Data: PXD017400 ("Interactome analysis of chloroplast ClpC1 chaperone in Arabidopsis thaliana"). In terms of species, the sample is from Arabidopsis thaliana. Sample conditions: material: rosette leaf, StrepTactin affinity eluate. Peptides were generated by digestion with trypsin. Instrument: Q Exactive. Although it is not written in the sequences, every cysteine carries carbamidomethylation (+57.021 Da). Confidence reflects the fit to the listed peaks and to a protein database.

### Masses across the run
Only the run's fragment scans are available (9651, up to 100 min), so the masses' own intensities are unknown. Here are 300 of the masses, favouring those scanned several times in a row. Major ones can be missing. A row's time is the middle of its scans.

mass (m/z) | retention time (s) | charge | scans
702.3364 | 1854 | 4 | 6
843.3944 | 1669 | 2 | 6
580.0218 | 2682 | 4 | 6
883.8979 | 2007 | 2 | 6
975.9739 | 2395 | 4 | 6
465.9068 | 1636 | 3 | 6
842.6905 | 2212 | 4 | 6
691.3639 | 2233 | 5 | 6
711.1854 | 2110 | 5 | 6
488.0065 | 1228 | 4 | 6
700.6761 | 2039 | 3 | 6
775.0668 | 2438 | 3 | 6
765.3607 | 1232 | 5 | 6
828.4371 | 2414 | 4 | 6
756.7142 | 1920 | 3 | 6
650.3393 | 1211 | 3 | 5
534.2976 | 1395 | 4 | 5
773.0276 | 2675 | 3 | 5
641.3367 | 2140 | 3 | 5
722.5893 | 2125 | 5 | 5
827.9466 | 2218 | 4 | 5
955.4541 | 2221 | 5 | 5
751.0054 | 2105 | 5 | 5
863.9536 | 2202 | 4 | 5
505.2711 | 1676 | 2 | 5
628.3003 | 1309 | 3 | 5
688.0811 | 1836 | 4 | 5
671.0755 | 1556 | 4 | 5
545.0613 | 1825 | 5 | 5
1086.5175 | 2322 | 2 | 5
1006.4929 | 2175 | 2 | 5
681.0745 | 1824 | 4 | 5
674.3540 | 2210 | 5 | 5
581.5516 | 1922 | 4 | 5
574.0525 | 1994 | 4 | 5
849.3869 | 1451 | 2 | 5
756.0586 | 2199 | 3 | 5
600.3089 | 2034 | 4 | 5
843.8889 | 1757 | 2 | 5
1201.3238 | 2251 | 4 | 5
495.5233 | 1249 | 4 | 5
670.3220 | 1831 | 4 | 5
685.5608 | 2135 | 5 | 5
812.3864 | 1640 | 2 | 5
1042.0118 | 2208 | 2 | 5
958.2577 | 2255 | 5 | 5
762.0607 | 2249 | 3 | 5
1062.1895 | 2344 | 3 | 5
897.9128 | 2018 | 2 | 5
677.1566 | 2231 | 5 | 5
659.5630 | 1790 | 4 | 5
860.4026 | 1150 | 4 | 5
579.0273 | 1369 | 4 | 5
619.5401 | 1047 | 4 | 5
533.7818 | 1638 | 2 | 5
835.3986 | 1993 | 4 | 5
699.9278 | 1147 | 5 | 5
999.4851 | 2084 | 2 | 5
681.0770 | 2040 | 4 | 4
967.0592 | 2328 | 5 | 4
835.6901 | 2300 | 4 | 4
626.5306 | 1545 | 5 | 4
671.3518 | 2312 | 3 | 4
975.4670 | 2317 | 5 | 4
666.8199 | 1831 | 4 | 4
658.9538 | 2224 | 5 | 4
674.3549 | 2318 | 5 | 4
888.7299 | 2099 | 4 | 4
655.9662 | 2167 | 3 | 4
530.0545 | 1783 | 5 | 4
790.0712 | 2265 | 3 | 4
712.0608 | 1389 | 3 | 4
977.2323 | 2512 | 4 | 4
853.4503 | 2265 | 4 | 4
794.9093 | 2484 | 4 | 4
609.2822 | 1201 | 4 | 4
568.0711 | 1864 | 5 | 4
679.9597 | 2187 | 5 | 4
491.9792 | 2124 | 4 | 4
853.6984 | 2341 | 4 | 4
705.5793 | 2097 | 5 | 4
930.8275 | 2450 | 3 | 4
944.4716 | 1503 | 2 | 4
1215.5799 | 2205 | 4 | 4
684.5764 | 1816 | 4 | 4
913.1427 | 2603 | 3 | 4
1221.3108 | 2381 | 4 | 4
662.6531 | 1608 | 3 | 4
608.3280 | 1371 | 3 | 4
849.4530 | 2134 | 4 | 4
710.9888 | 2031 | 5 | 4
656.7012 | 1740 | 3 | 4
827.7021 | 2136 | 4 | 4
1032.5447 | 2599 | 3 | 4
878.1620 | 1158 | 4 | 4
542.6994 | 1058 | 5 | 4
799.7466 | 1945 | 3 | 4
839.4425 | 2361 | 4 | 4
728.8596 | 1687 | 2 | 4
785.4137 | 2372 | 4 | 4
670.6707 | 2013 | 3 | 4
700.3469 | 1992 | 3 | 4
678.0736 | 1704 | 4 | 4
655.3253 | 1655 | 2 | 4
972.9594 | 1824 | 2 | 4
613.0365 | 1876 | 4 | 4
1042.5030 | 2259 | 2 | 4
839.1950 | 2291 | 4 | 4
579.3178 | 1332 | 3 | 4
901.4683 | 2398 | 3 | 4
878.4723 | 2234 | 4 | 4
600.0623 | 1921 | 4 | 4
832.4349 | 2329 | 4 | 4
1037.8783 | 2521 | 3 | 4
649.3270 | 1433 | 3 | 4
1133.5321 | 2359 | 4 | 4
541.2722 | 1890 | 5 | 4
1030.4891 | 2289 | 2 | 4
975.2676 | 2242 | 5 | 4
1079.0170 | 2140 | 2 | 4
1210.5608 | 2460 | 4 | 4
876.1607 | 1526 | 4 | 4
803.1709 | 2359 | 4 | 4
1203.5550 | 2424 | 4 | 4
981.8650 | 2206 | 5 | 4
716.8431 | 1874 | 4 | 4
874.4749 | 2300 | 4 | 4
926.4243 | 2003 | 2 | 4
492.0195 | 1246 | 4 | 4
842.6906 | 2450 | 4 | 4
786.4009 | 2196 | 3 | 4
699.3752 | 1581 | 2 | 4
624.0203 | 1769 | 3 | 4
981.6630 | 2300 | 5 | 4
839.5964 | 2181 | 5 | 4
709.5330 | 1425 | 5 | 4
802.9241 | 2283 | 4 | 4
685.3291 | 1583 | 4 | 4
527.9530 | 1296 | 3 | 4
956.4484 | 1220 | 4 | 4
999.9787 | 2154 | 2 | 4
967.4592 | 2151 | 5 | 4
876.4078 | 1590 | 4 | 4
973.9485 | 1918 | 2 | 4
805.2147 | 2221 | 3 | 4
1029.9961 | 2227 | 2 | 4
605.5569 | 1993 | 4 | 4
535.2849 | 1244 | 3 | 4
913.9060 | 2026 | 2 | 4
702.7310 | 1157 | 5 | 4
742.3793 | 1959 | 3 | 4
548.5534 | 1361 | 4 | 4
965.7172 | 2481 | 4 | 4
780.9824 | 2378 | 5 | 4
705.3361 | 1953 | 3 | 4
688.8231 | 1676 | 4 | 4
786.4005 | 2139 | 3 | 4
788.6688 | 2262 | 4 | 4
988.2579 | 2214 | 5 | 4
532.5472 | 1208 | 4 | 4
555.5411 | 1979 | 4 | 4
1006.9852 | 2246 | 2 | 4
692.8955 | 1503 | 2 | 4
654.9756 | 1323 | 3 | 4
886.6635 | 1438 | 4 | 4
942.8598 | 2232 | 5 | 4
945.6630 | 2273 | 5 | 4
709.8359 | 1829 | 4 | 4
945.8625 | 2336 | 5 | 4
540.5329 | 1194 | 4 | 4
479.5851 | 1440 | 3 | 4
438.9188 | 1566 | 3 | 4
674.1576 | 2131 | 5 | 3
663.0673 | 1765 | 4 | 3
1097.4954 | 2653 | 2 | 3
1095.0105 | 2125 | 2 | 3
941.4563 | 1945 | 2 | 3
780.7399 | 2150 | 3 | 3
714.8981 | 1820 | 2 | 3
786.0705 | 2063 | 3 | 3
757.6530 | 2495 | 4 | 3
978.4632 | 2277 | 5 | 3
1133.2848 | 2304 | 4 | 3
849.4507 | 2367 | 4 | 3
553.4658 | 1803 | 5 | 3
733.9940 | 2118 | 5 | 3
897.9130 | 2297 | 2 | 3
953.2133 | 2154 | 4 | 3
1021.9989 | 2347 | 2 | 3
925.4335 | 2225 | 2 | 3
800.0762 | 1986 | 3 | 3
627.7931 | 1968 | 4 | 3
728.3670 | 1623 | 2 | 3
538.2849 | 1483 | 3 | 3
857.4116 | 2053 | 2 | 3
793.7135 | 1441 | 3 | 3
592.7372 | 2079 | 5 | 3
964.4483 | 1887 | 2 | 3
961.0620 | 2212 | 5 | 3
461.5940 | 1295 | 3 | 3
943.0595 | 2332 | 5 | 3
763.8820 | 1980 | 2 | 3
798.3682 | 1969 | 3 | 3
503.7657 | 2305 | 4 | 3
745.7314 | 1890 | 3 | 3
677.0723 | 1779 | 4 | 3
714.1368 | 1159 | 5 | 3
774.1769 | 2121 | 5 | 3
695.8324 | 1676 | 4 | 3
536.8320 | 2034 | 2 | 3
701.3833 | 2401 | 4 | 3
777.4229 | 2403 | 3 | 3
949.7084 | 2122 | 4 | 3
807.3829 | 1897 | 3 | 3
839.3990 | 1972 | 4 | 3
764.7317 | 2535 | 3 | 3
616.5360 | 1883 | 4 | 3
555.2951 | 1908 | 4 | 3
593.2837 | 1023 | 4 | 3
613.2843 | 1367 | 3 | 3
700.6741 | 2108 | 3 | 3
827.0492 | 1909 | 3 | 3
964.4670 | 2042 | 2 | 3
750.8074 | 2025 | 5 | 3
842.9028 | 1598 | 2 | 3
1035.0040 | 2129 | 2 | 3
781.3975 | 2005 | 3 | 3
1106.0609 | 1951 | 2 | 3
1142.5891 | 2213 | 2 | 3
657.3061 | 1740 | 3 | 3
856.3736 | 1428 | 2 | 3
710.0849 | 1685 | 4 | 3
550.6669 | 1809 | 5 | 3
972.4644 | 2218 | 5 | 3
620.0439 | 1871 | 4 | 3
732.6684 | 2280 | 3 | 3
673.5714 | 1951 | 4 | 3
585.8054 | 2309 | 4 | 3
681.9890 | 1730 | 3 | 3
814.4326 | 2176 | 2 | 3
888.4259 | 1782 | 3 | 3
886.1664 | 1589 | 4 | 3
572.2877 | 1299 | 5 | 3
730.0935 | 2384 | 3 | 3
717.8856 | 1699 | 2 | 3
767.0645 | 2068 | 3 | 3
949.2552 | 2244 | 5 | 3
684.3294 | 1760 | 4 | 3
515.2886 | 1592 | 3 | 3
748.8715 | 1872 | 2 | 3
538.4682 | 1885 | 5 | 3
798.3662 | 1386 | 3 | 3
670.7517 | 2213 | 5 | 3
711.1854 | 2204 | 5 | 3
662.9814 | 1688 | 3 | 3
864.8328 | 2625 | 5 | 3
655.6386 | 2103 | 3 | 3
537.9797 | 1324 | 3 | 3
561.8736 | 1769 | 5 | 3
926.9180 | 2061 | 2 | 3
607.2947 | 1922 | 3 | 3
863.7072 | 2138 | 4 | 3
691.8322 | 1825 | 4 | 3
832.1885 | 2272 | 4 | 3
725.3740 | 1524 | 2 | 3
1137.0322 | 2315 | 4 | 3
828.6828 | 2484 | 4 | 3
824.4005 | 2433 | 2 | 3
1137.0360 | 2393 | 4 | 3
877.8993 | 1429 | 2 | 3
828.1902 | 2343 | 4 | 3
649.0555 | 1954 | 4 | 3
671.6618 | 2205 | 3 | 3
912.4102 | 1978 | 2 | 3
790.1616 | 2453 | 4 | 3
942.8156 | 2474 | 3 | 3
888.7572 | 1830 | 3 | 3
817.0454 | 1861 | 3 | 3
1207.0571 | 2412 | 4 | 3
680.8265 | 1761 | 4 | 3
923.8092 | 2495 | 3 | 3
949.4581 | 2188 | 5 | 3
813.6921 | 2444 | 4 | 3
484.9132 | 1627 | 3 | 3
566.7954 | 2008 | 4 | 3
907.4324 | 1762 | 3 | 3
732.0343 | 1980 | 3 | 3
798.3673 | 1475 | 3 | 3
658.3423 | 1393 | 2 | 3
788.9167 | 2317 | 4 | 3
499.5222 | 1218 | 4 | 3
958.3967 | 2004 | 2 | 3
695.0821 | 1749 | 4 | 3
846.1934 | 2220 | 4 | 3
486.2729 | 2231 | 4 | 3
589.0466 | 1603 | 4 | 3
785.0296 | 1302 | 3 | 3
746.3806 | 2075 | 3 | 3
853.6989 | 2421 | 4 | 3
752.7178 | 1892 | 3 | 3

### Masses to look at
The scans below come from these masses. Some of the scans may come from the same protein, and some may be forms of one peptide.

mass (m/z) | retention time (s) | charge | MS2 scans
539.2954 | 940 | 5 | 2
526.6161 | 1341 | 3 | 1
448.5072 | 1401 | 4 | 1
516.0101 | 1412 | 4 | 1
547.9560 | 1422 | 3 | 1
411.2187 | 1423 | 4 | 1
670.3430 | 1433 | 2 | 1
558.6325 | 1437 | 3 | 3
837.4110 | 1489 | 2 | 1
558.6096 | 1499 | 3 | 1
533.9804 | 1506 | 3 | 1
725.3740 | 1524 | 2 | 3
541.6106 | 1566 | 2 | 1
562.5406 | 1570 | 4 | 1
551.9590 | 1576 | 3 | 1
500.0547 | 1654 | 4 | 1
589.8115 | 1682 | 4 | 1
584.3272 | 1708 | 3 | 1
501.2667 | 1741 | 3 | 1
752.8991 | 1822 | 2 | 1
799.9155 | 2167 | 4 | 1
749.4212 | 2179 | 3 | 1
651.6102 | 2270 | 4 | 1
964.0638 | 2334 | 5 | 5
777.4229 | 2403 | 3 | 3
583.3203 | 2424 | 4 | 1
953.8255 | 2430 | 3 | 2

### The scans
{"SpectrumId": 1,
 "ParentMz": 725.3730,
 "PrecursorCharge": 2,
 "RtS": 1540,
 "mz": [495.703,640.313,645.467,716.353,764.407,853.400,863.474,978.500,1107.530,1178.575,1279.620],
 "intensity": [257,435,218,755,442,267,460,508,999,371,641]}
Fragment assignments:
| m/z | ion |
|---|---|
| 640.313 | y11(2+) |
| 716.353 | prec-18(2+) |
| 764.407 | y6 |
| 863.474 | y7 |
| 978.500 | y8 |
| 1107.530 | y9 |
| 1178.575 | y10 |
| 1279.620 | y11 |
Suggested sequence: GLTAEDVNEAFRK
Match confidence: 99%
Lower-ranked matches: none in contention

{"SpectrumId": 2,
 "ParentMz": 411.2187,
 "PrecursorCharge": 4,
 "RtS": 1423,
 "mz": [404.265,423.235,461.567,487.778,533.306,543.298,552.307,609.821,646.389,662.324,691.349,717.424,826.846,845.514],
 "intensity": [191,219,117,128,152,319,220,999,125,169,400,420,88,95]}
Fragment assignments:
| m/z | ion |
|---|---|
| 404.265 | y3 |
| 487.778 | y8(2+) |
| 533.306 | y4 |
| 543.298 | y9-18(2+) |
| 552.307 | y9(2+) |
| 609.821 | y10(2+) |
| 646.389 | y5 |
| 691.349 | y11(2+) |
| 717.424 | y6 |
| 845.514 | y7 |
Suggested sequence: FIYDEEKALEKTR
Match confidence: 99%
Lower-ranked matches: none in contention

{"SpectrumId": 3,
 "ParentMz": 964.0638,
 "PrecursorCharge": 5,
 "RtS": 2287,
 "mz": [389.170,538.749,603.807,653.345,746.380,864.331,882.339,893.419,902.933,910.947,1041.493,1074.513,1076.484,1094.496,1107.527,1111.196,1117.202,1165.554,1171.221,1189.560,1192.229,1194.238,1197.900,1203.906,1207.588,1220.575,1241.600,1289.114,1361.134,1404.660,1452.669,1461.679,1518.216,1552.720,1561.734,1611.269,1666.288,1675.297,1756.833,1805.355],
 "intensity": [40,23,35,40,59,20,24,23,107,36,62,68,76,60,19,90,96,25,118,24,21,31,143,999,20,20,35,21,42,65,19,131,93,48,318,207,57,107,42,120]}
Fragment assignments:
| m/z | ion |
|---|---|
| 1074.513 | y27(3+) |
| 1117.202 | y28(3+) |
| 1518.216 | b25(2+) |
| 1611.269 | y27(2+) |
| 1666.288 | y28-18(2+) |
| 1675.297 | y28(2+) |
Suggested sequence: CEEIHQNICAVLQLPDLTELFLMKDM(ox)EGFVRDISAEQIDR with an aluminium ion in place of three protons (+23.958 Da); the site is not settled
Match confidence: 30%
Lower-ranked matches: CEEIHQNICAVLQLPDLTELFLM(ox)KDMEGFVRDISAEQIDR with an aluminium ion in place of three protons (+23.958 Da) (unlocalised) [10%]

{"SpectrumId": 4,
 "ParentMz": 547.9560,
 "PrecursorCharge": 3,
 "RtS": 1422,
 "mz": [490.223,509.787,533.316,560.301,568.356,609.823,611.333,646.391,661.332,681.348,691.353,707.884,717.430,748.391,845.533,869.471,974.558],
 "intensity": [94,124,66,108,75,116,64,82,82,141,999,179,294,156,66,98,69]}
The same neutral mass as scan 2, at another charge and at about the same time. Shared peaks include scan 2's y5, y6, y7, y10(2+) and y11(2+).
Fragment assignments:
| m/z | ion |
|---|---|
| 490.223 | b8-17(2+) |
| 609.823 | y10(2+) |
| 646.391 | y5 |
| 691.353 | y11(2+) |
| 717.430 | y6 |
| 845.533 | y7 |
| 974.558 | y8 |
Suggested sequence: FIYDEEKALEKTR
Match confidence: 99%
Lower-ranked matches: none in contention

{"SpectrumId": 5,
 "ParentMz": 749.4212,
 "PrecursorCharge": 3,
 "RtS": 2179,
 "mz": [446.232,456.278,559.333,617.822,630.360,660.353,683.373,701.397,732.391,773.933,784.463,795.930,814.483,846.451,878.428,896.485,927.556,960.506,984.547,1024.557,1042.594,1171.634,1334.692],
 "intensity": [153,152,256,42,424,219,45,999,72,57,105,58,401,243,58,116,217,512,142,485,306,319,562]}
Fragment assignments:
| m/z | ion |
|---|---|
| 446.232 | y4 |
| 456.278 | b4 |
| 630.360 | y6 |
| 660.353 | b12(2+) |
| 683.373 | y7-18 |
| 701.397 | y7 |
| 784.463 | b8 |
| 795.930 | y15(2+) |
| 814.483 | y8 |
| 846.451 | y16(2+) |
| 927.556 | y9 |
| 960.506 | y18(2+) |
| 1024.557 | y19(2+) |
| 1042.594 | y10 |
| 1171.634 | y11 |
| 1334.692 | y12 |
Suggested sequence: VVKEVTGAKYEDLLAAIEAAR
Match confidence: 99%
Lower-ranked matches: none in contention

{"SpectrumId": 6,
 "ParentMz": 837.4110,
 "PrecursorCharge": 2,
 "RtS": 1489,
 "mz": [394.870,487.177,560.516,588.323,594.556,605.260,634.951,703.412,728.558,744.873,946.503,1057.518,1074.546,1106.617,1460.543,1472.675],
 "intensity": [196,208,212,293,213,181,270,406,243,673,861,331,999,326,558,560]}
Fragment assignments:
| m/z | ion |
|---|---|
| 487.177 | b5 |
| 703.412 | y6 |
| 744.873 | y13(2+) |
| 946.503 | y8 |
| 1057.518 | y9-17 |
| 1074.546 | y9 |
Suggested sequence: GQADDIQNEAKELSR
Match confidence: 90%
Lower-ranked matches: none in contention

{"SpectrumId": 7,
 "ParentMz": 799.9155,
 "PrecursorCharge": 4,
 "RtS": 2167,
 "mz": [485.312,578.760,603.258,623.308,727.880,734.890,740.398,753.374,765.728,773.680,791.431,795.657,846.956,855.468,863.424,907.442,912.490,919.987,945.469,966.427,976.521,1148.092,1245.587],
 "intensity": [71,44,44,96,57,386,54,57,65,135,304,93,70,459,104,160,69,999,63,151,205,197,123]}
Fragment assignments:
| m/z | ion |
|---|---|
| 623.308 | b11(2+) |
| 734.890 | y12(2+) |
| 765.728 | y19(3+) |
| 791.431 | y13(2+) |
| 795.657 | prec-17(4+) |
| 846.956 | y14-17(2+) |
| 855.468 | y14(2+) |
| 919.987 | y15(2+) |
| 976.521 | y16(2+) |
| 1148.092 | y19(2+) |
| 1245.587 | b11 |
Suggested sequence: SKELTTEIDNNIEQISSYKSEITELRR
Match confidence: 60%
Lower-ranked matches: none in contention

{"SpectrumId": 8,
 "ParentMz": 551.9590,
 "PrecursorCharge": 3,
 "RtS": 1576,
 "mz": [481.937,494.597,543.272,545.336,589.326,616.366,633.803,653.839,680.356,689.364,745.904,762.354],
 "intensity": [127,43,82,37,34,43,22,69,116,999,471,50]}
Fragment assignments:
| m/z | ion |
|---|---|
| 545.336 | y4 |
| 589.326 | y9(2+) |
| 616.366 | y5 |
| 653.839 | y10(2+) |
| 680.356 | y11-18(2+) |
| 689.364 | y11(2+) |
| 745.904 | y12(2+) |
Suggested sequence: YLAEREFEALKER
Match confidence: 99%
Lower-ranked matches: none in contention

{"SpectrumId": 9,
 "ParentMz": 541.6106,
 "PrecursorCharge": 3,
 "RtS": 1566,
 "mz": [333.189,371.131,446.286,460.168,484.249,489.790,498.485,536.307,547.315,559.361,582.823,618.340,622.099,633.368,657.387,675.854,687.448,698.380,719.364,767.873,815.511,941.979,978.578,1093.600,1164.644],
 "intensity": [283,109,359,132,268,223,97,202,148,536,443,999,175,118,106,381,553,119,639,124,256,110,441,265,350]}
Fragment assignments:
| m/z | ion |
|---|---|
| 333.189 | y3 |
| 489.790 | y8(2+) |
| 559.361 | y5 |
| 582.823 | y10(2+) |
| 618.340 | y11(2+) |
| 675.854 | y12(2+) |
| 687.448 | y6 |
| 719.364 | y13(2+) |
| 767.873 | y14-17(2+) |
| 815.511 | y7 |
| 978.578 | y8 |
| 1093.600 | y9 |
| 1164.644 | y10 |
Suggested sequence: ANSDAADYQKLLASR
Match confidence: 99%
Lower-ranked matches: none in contention

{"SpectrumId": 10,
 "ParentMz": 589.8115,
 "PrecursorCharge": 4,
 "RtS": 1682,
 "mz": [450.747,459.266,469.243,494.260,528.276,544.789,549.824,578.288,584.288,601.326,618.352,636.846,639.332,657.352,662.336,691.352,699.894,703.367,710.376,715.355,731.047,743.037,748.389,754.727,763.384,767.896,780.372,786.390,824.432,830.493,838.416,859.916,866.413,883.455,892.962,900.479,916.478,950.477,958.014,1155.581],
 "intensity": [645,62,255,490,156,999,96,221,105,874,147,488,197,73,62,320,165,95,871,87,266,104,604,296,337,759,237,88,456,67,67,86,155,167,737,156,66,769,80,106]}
Fragment assignments:
| m/z | ion |
|---|---|
| 450.747 | y9(2+) |
| 469.243 | b8(2+) |
| 494.260 | y10(2+) |
| 544.789 | y11(2+) |
| 578.288 | b10(2+) |
| 601.326 | y12(2+) |
| 636.846 | y13(2+) |
| 639.332 | y7-17 |
| 691.352 | b6-18 |
| 710.376 | y14(2+) |
| 748.389 | y21(3+) |
| 767.896 | y15(2+) |
| 786.390 | y8-17 |
| 824.432 | y16(2+) |
| 883.455 | y9-17 |
| 892.962 | y17(2+) |
| 900.479 | y9 |
| 1155.581 | b10 |
Suggested sequence: LDSQKHIDFALTSPFGGGRPGR
Match confidence: 90%
Lower-ranked matches: none in contention

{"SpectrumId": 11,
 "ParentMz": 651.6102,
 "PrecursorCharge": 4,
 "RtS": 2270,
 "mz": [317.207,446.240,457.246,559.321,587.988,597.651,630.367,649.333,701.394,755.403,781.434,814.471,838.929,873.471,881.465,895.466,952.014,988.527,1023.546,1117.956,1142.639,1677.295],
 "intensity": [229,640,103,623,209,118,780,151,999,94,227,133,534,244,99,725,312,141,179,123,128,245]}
Compared with scan 5, the neutral mass is about 357.17 Da heavier. Recurring here: that scan's y4, y6, y7 and y8. Moved by the same mass, divided by the ion's charge: scan 5's b12(2+) to 838.929 (b15(2+) here).
Fragment assignments:
| m/z | ion |
|---|---|
| 446.240 | y4 |
| 457.246 | b4 |
| 559.321 | y5 |
| 597.651 | y17(3+) |
| 630.367 | y6 |
| 701.394 | y7 |
| 814.471 | y8 |
| 838.929 | b15(2+) |
| 895.466 | b16(2+) |
| 952.014 | b17(2+) |
Suggested sequence: DNKVVKEVTGAKYEDLLAAIEAAR
Match confidence: 90%
Lower-ranked matches: none in contention

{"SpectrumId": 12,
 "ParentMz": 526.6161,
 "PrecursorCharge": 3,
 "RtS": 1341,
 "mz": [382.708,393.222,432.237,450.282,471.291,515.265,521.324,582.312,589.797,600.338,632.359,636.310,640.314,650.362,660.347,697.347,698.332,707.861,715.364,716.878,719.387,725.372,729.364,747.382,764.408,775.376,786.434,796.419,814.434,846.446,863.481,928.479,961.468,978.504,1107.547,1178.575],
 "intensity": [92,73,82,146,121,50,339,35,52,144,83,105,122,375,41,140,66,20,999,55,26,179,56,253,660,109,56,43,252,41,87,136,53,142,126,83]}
Compared with scan 1, the neutral mass is about 128.10 Da heavier. Recurring here: that scan's y6, y7, y8, y9, y10 and y11(2+).
Fragment assignments:
| m/z | ion |
|---|---|
| 382.708 | y6(2+) |
| 432.237 | y7(2+) |
| 450.282 | y3 |
| 471.291 | b5 |
| 521.324 | y4 |
| 589.797 | y10(2+) |
| 600.338 | b6 |
| 632.359 | y5-18 |
| 640.314 | y11(2+) |
| 650.362 | y5 |
| 697.347 | b7-18 |
| 698.332 | b7-17 |
| 707.861 | b13-17(2+) |
| 715.364 | b7 |
| 725.372 | y13(2+) |
| 747.382 | y6-17 |
| 764.408 | y6 |
| 786.434 | a8 |
| 796.419 | b8-18 |
| 814.434 | b8 |
| 846.446 | y7-17 |
| 863.481 | y7 |
| 928.479 | b9 |
| 961.468 | y8-17 |
| 978.504 | y8 |
| 1107.547 | y9 |
| 1178.575 | y10 |
Suggested sequence: KGLTAEDVNEAFRK
Match confidence: 99%
Lower-ranked matches: none in contention

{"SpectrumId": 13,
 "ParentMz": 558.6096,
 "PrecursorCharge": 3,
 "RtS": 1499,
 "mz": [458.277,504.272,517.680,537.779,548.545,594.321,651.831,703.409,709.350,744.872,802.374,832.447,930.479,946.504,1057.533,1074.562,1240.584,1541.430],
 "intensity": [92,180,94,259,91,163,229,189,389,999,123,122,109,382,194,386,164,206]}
Same neutral mass as scan 6, in a different charge state and at about the same time. The peaks in common include scan 6's y6, y8, y9 and y13(2+).
Fragment assignments:
| m/z | ion |
|---|---|
| 504.272 | y4 |
| 537.779 | y9(2+) |
| 594.321 | y10(2+) |
| 651.831 | y11(2+) |
| 703.409 | y6 |
| 709.350 | y12(2+) |
| 744.872 | y13(2+) |
| 832.447 | y7 |
| 946.504 | y8 |
| 1057.533 | y9-17 |
| 1074.562 | y9 |
Suggested sequence: GQADDIQNEAKELSR
Match confidence: 99%
Lower-ranked matches: none in contention

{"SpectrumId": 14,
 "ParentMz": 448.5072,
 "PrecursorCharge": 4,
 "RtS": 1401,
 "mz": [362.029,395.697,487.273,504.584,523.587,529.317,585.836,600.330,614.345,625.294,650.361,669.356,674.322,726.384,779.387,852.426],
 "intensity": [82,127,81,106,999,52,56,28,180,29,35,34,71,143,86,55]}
Fragment assignments:
| m/z | ion |
|---|---|
| 650.361 | y5 |
| 726.384 | y12(2+) |
| 852.426 | y7 |
Suggested sequence: LLLDDLKKSDYPSKR
Match confidence: 60%
Lower-ranked matches: none in contention

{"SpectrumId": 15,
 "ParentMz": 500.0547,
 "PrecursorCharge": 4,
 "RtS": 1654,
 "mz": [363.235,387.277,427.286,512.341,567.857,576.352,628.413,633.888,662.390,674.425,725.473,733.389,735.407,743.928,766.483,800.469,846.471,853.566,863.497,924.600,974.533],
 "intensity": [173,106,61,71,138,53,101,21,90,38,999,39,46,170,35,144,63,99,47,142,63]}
Fragment assignments:
| m/z | ion |
|---|---|
| 363.235 | y7(2+) |
| 387.277 | y3 |
| 427.286 | y8(2+) |
| 512.341 | y10(2+) |
| 567.857 | y11-17(2+) |
| 628.413 | y6 |
| 633.888 | y12(2+) |
| 662.390 | y13(2+) |
| 674.425 | b6 |
| 725.473 | y7 |
| 735.407 | y14-17(2+) |
| 743.928 | y14(2+) |
| 800.469 | y15(2+) |
| 846.471 | b8 |
| 853.566 | y8 |
| 924.600 | y9 |
| 974.533 | b9 |
Suggested sequence: LGVKIYGDQVAKPGAIIVR
Match confidence: 99%
Lower-ranked matches: none in contention

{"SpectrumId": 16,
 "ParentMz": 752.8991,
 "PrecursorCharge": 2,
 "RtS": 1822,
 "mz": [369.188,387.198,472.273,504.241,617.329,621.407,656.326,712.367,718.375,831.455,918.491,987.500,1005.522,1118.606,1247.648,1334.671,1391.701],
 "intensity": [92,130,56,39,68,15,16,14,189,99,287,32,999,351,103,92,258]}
Fragment assignments:
| m/z | ion |
|---|---|
| 504.241 | y4 |
| 617.329 | y5 |
| 656.326 | b7-18 |
| 718.375 | y6 |
| 831.455 | y7 |
| 918.491 | y8 |
| 1005.522 | y9 |
| 1118.606 | y10 |
| 1247.648 | y11 |
| 1334.671 | y12 |
| 1391.701 | y13 |
Suggested sequence: IGSEISSLTLEEAR
Match confidence: 99%
Lower-ranked matches: none in contention

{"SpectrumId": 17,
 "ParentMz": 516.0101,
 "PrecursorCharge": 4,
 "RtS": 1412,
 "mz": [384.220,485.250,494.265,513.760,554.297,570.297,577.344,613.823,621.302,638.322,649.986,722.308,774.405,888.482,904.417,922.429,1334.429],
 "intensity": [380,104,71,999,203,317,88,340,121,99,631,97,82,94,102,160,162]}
Fragment assignments:
| m/z | ion |
|---|---|
| 384.220 | y7(2+) |
| 485.250 | y9(2+) |
| 513.760 | y10(2+) |
| 570.297 | y11(2+) |
| 613.823 | y12(2+) |
| 649.986 | y18(3+) |
| 904.417 | b8-18 |
| 922.429 | b8 |
Suggested sequence: LSSRDFESLGSDGRPGPQR
Match confidence: 90%
Lower-ranked matches: none in contention

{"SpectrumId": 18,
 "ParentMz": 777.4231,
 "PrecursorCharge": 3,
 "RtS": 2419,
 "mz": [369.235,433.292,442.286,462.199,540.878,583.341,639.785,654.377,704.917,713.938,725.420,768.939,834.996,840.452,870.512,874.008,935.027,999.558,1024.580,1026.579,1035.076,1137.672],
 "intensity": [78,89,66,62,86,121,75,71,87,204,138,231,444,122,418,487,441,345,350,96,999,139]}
Fragment assignments:
| m/z | ion |
|---|---|
| 433.292 | y7(2+) |
| 462.199 | b4 |
| 704.917 | y12-18(2+) |
| 713.938 | y12(2+) |
| 834.996 | y14(2+) |
| 870.512 | y15(2+) |
| 935.027 | y16(2+) |
| 999.558 | y17(2+) |
| 1026.579 | y18-17(2+) |
| 1035.076 | y18(2+) |
Suggested sequence: FNAEEAIEYGLIDKIVRPPR
Match confidence: 90%
Lower-ranked matches: none in contention

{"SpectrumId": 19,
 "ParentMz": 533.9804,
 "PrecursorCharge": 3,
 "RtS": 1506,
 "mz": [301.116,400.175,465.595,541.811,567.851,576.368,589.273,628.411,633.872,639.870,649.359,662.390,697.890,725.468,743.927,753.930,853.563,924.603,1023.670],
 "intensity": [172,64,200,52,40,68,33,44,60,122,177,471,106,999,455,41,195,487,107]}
Against scan 15, the neutral mass is about 397.27 Da lighter. Recurring here: that scan's y6, y7, y8, y9, y13(2+) and y14(2+).
Fragment assignments:
| m/z | ion |
|---|---|
| 301.116 | int(GDQ) |
| 567.851 | y11-17(2+) |
| 576.368 | y11(2+) |
| 628.411 | y6 |
| 633.872 | y12(2+) |
| 662.390 | y13(2+) |
| 725.468 | y7 |
| 743.927 | y14(2+) |
| 853.563 | y8 |
| 924.603 | y9 |
| 1023.670 | y10 |
Suggested sequence: IYGDQVAKPGAIIVR
Match confidence: 99%
Lower-ranked matches: none in contention

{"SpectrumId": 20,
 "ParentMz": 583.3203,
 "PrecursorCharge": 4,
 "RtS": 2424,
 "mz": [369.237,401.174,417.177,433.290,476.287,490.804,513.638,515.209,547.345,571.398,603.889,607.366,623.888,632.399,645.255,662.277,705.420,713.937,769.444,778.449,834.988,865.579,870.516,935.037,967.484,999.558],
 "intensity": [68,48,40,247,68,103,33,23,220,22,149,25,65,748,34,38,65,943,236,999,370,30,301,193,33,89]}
Same neutral mass as scan 18, in a different charge state and at about the same time. Shared peaks include scan 18's y7(2+), y12(2+), y14(2+), y15(2+), y16(2+) and y17(2+).
Fragment assignments:
| m/z | ion |
|---|---|
| 369.237 | y6(2+) |
| 433.290 | y7(2+) |
| 476.287 | y12(3+) |
| 490.804 | y8(2+) |
| 547.345 | y9(2+) |
| 603.889 | y10(2+) |
| 607.366 | y5-17 |
| 623.888 | y11-17(2+) |
| 632.399 | y11(2+) |
| 645.255 | b6-17 |
| 662.277 | b6 |
| 705.420 | y12-17(2+) |
| 713.937 | y12(2+) |
| 769.444 | y13-18(2+) |
| 778.449 | y13(2+) |
| 834.988 | y14(2+) |
| 865.579 | y7 |
| 870.516 | y15(2+) |
| 935.037 | y16(2+) |
| 999.558 | y17(2+) |
Suggested sequence: FNAEEAIEYGLIDKIVRPPR
Match confidence: 99%
Lower-ranked matches: none in contention

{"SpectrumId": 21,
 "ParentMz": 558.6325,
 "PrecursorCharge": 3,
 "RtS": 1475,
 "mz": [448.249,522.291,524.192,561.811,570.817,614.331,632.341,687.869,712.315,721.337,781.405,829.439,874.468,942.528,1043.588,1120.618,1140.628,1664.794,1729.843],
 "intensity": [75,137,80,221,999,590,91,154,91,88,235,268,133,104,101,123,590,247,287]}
Fragment assignments:
| m/z | ion |
|---|---|
| 522.291 | y9(2+) |
| 561.811 | y10-18(2+) |
| 570.817 | y10(2+) |
| 614.331 | y11(2+) |
| 687.869 | y12(2+) |
| 829.439 | y7 |
| 942.528 | y8 |
| 1140.628 | y10 |
Suggested sequence: LGEFSPTINFRGHAK
Match confidence: 90%
Lower-ranked matches: none in contention

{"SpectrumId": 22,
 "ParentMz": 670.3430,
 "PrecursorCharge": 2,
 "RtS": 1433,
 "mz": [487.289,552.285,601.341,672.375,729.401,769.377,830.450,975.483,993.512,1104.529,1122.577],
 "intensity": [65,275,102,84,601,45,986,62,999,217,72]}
Fragment assignments:
| m/z | ion |
|---|---|
| 552.285 | y11-18(2+) |
| 601.341 | y6 |
| 672.375 | y7 |
| 729.401 | y8 |
| 830.450 | y9 |
| 993.512 | y10 |
Suggested sequence: FAQYTGANAIAGR
Match confidence: 90%
Lower-ranked matches: none in contention

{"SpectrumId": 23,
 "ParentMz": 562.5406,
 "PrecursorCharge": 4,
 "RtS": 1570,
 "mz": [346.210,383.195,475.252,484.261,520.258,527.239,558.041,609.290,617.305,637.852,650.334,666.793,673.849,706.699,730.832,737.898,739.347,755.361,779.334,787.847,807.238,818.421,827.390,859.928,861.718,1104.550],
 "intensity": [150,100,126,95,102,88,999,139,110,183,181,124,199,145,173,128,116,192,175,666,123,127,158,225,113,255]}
Fragment assignments:
| m/z | ion |
|---|---|
| 346.210 | y4 |
| 383.195 | b4-18 |
| 475.252 | y5 |
| 558.041 | prec-18(4+) |
| 637.852 | y12(2+) |
| 706.699 | y20(3+) |
| 737.898 | y14(2+) |
| 755.361 | b7-18 |
| 818.421 | y8 |
| 827.390 | b8-17 |
| 859.928 | y16(2+) |
Suggested sequence: EGITKDEAEEAKKTLEEAGAK
Match confidence: 90%
Lower-ranked matches: none in contention

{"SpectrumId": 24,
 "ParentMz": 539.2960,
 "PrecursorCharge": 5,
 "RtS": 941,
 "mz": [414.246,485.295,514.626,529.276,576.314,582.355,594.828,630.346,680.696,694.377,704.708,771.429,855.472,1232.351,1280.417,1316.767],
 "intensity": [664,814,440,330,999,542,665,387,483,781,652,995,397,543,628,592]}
Fragment assignments:
| m/z | ion |
|---|---|
| 414.246 | b3 |
| 529.276 | b4 |
| 576.314 | b10(2+) |
| 594.828 | y13(2+) |
| 630.346 | y14(2+) |
| 680.696 | b20(3+) |
| 694.377 | y15(2+) |
| 771.429 | y17(2+) |
| 855.472 | b7 |
Suggested sequence: RKEDTPKPAQPGQAPRPAGGAPAAPRA
Match confidence: 90%
Lower-ranked matches: none in contention

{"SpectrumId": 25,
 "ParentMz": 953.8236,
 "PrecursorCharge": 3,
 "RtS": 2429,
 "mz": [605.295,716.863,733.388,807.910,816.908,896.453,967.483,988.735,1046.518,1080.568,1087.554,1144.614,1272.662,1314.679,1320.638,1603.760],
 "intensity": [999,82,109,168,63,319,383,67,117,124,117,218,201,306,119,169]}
Fragment assignments:
| m/z | ion |
|---|---|
| 605.295 | y6 |
| 716.863 | b12(2+) |
| 733.388 | y7 |
| 807.910 | b14-18(2+) |
| 816.908 | b14(2+) |
| 896.453 | y8 |
| 967.483 | y9 |
| 1080.568 | y10 |
| 1144.614 | b10 |
| 1272.662 | b11 |
| 1314.679 | y12 |
Suggested sequence: IIGFDNTRQVQCISFIAYKPPSFTG
Match confidence: 90%
Lower-ranked matches: none in contention

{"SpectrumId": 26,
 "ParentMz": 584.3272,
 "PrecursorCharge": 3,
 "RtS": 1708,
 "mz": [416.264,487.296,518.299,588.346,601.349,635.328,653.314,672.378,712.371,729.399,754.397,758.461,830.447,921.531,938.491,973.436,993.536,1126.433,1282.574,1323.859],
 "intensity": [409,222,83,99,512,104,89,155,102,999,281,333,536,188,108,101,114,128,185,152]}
Compared with scan 22, the neutral mass is about 411.29 Da heavier. Recurring here: scan 22's y6, y7, y8 and y9.
Fragment assignments:
| m/z | ion |
|---|---|
| 416.264 | y4 |
| 487.296 | y5 |
| 601.349 | y6 |
| 672.378 | y7 |
| 712.371 | y8-17 |
| 729.399 | y8 |
| 758.461 | b7 |
| 830.447 | y9 |
| 921.531 | b8 |
Suggested sequence: AVLKFAQYTGANAIAGR
Match confidence: 90%
Lower-ranked matches: none in contention

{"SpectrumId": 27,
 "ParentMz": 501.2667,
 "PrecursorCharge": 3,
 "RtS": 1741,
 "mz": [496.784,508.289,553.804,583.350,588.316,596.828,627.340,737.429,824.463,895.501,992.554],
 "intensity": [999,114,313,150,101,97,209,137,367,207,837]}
Fragment assignments:
| m/z | ion |
|---|---|
| 496.784 | y9(2+) |
| 508.289 | y4 |
| 553.804 | y10(2+) |
| 627.340 | y11(2+) |
| 737.429 | y6 |
| 824.463 | y7 |
| 895.501 | y8 |
| 992.554 | y9 |
Suggested sequence: TFFNPASTKVFSR
Match confidence: 99%
Lower-ranked matches: none in contention

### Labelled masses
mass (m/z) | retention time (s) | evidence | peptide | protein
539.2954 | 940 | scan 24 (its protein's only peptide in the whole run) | RKEDTPKPAQPGQAPRPAGGAPAAPRA | RPS26C (rests on one peptide)
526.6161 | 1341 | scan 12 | KGLTAEDVNEAFRK | GAPB
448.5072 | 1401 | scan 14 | LLLDDLKKSDYPSKR (uncertain) | PORB (or a close relative), if the peptide is right
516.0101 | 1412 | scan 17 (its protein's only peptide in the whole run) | LSSRDFESLGSDGRPGPQR | Y14 (rests on one peptide)
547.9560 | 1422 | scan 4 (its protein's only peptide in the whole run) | FIYDEEKALEKTR | hypothetical protein (A0A7G2DYR0) (rests on one peptide)
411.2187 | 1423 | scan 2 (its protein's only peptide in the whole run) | FIYDEEKALEKTR | hypothetical protein (A0A7G2DYR0) (rests on one peptide)
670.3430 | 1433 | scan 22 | FAQYTGANAIAGR | RPSaA
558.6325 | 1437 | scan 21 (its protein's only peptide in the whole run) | LGEFSPTINFRGHAK | rps19 (rests on one peptide)
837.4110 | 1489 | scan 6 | GQADDIQNEAKELSR | CLPR2
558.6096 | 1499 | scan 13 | GQADDIQNEAKELSR | CLPR2
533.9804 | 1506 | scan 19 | IYGDQVAKPGAIIVR | RPL27
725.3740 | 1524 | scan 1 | GLTAEDVNEAFRK | GAPB
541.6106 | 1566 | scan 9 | ANSDAADYQKLLASR | RPS6A (or a close relative)
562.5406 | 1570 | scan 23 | EGITKDEAEEAKKTLEEAGAK | RPL12A (or a close relative)
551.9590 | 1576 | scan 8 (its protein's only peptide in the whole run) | YLAEREFEALKER | GNAT7 (rests on one peptide)
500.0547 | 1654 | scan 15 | LGVKIYGDQVAKPGAIIVR | RPL27
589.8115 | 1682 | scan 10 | LDSQKHIDFALTSPFGGGRPGR | RPS9B
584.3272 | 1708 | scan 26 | AVLKFAQYTGANAIAGR | RPSaA
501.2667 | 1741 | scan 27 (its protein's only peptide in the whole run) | TFFNPASTKVFSR | Thioredoxin superfamily protein (Q8L5Y8) (rests on one peptide)
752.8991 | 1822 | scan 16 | IGSEISSLTLEEAR | RPL12A (or a close relative)
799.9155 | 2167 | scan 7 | SKELTTEIDNNIEQISSYKSEITELRR (uncertain) | KRT10 of Homo sapiens (or a close relative), a contaminant, if the peptide is right
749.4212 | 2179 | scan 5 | VVKEVTGAKYEDLLAAIEAAR | At5g16400
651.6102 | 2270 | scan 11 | DNKVVKEVTGAKYEDLLAAIEAAR | At5g16400
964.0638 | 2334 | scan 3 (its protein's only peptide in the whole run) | CEEIHQNICAVLQLPDLTELFLMKDM(ox)EGFVRDISAEQIDR plus an aluminium ion in place of three protons (+23.958 Da), site not determined (only a guess) | BIG, if the peptide is right (rests on one peptide)
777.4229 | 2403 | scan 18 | FNAEEAIEYGLIDKIVRPPR | CLPR2
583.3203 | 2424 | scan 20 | FNAEEAIEYGLIDKIVRPPR | CLPR2
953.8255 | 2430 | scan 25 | IIGFDNTRQVQCISFIAYKPPSFTG | RBCS-1A

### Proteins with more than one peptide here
- Scans 1 and 12: 2 peptides of Glyceraldehyde-3-phosphate dehydrogenase GAPB, chloroplastic (GAPB, P25857). These scans cover residues 334-347 of its 447 residues.
- Scans 5 and 11: 2 peptides of Thioredoxin F2, chloroplastic (At5g16400, Q9XFH9). These scans cover residues 160-183 of its 185 residues.
- Scans 6, 13, 18 and 20: 2 peptides of ATP-dependent Clp protease proteolytic subunit-related protein 2, chloroplastic (CLPR2, Q9XJ36). These scans cover residues 201-215 and 245-264 of its 279 residues.
- Scans 15 and 19: 2 peptides of Large ribosomal subunit protein bL27c (RPL27, Q9FLN4). These scans cover residues 78-96 of its 198 residues.
- Scans 16 and 23: 2 peptides of Large ribosomal subunit protein bL12cz (RPL12A, P36210). These scans cover residues 69-82 and 167-187 of its 191 residues. Each could also come from a close relative.
- Scans 22 and 26: 2 peptides of Small ribosomal subunit protein uS2z (RPSaA, Q08682). These scans cover residues 90-106 of its 298 residues.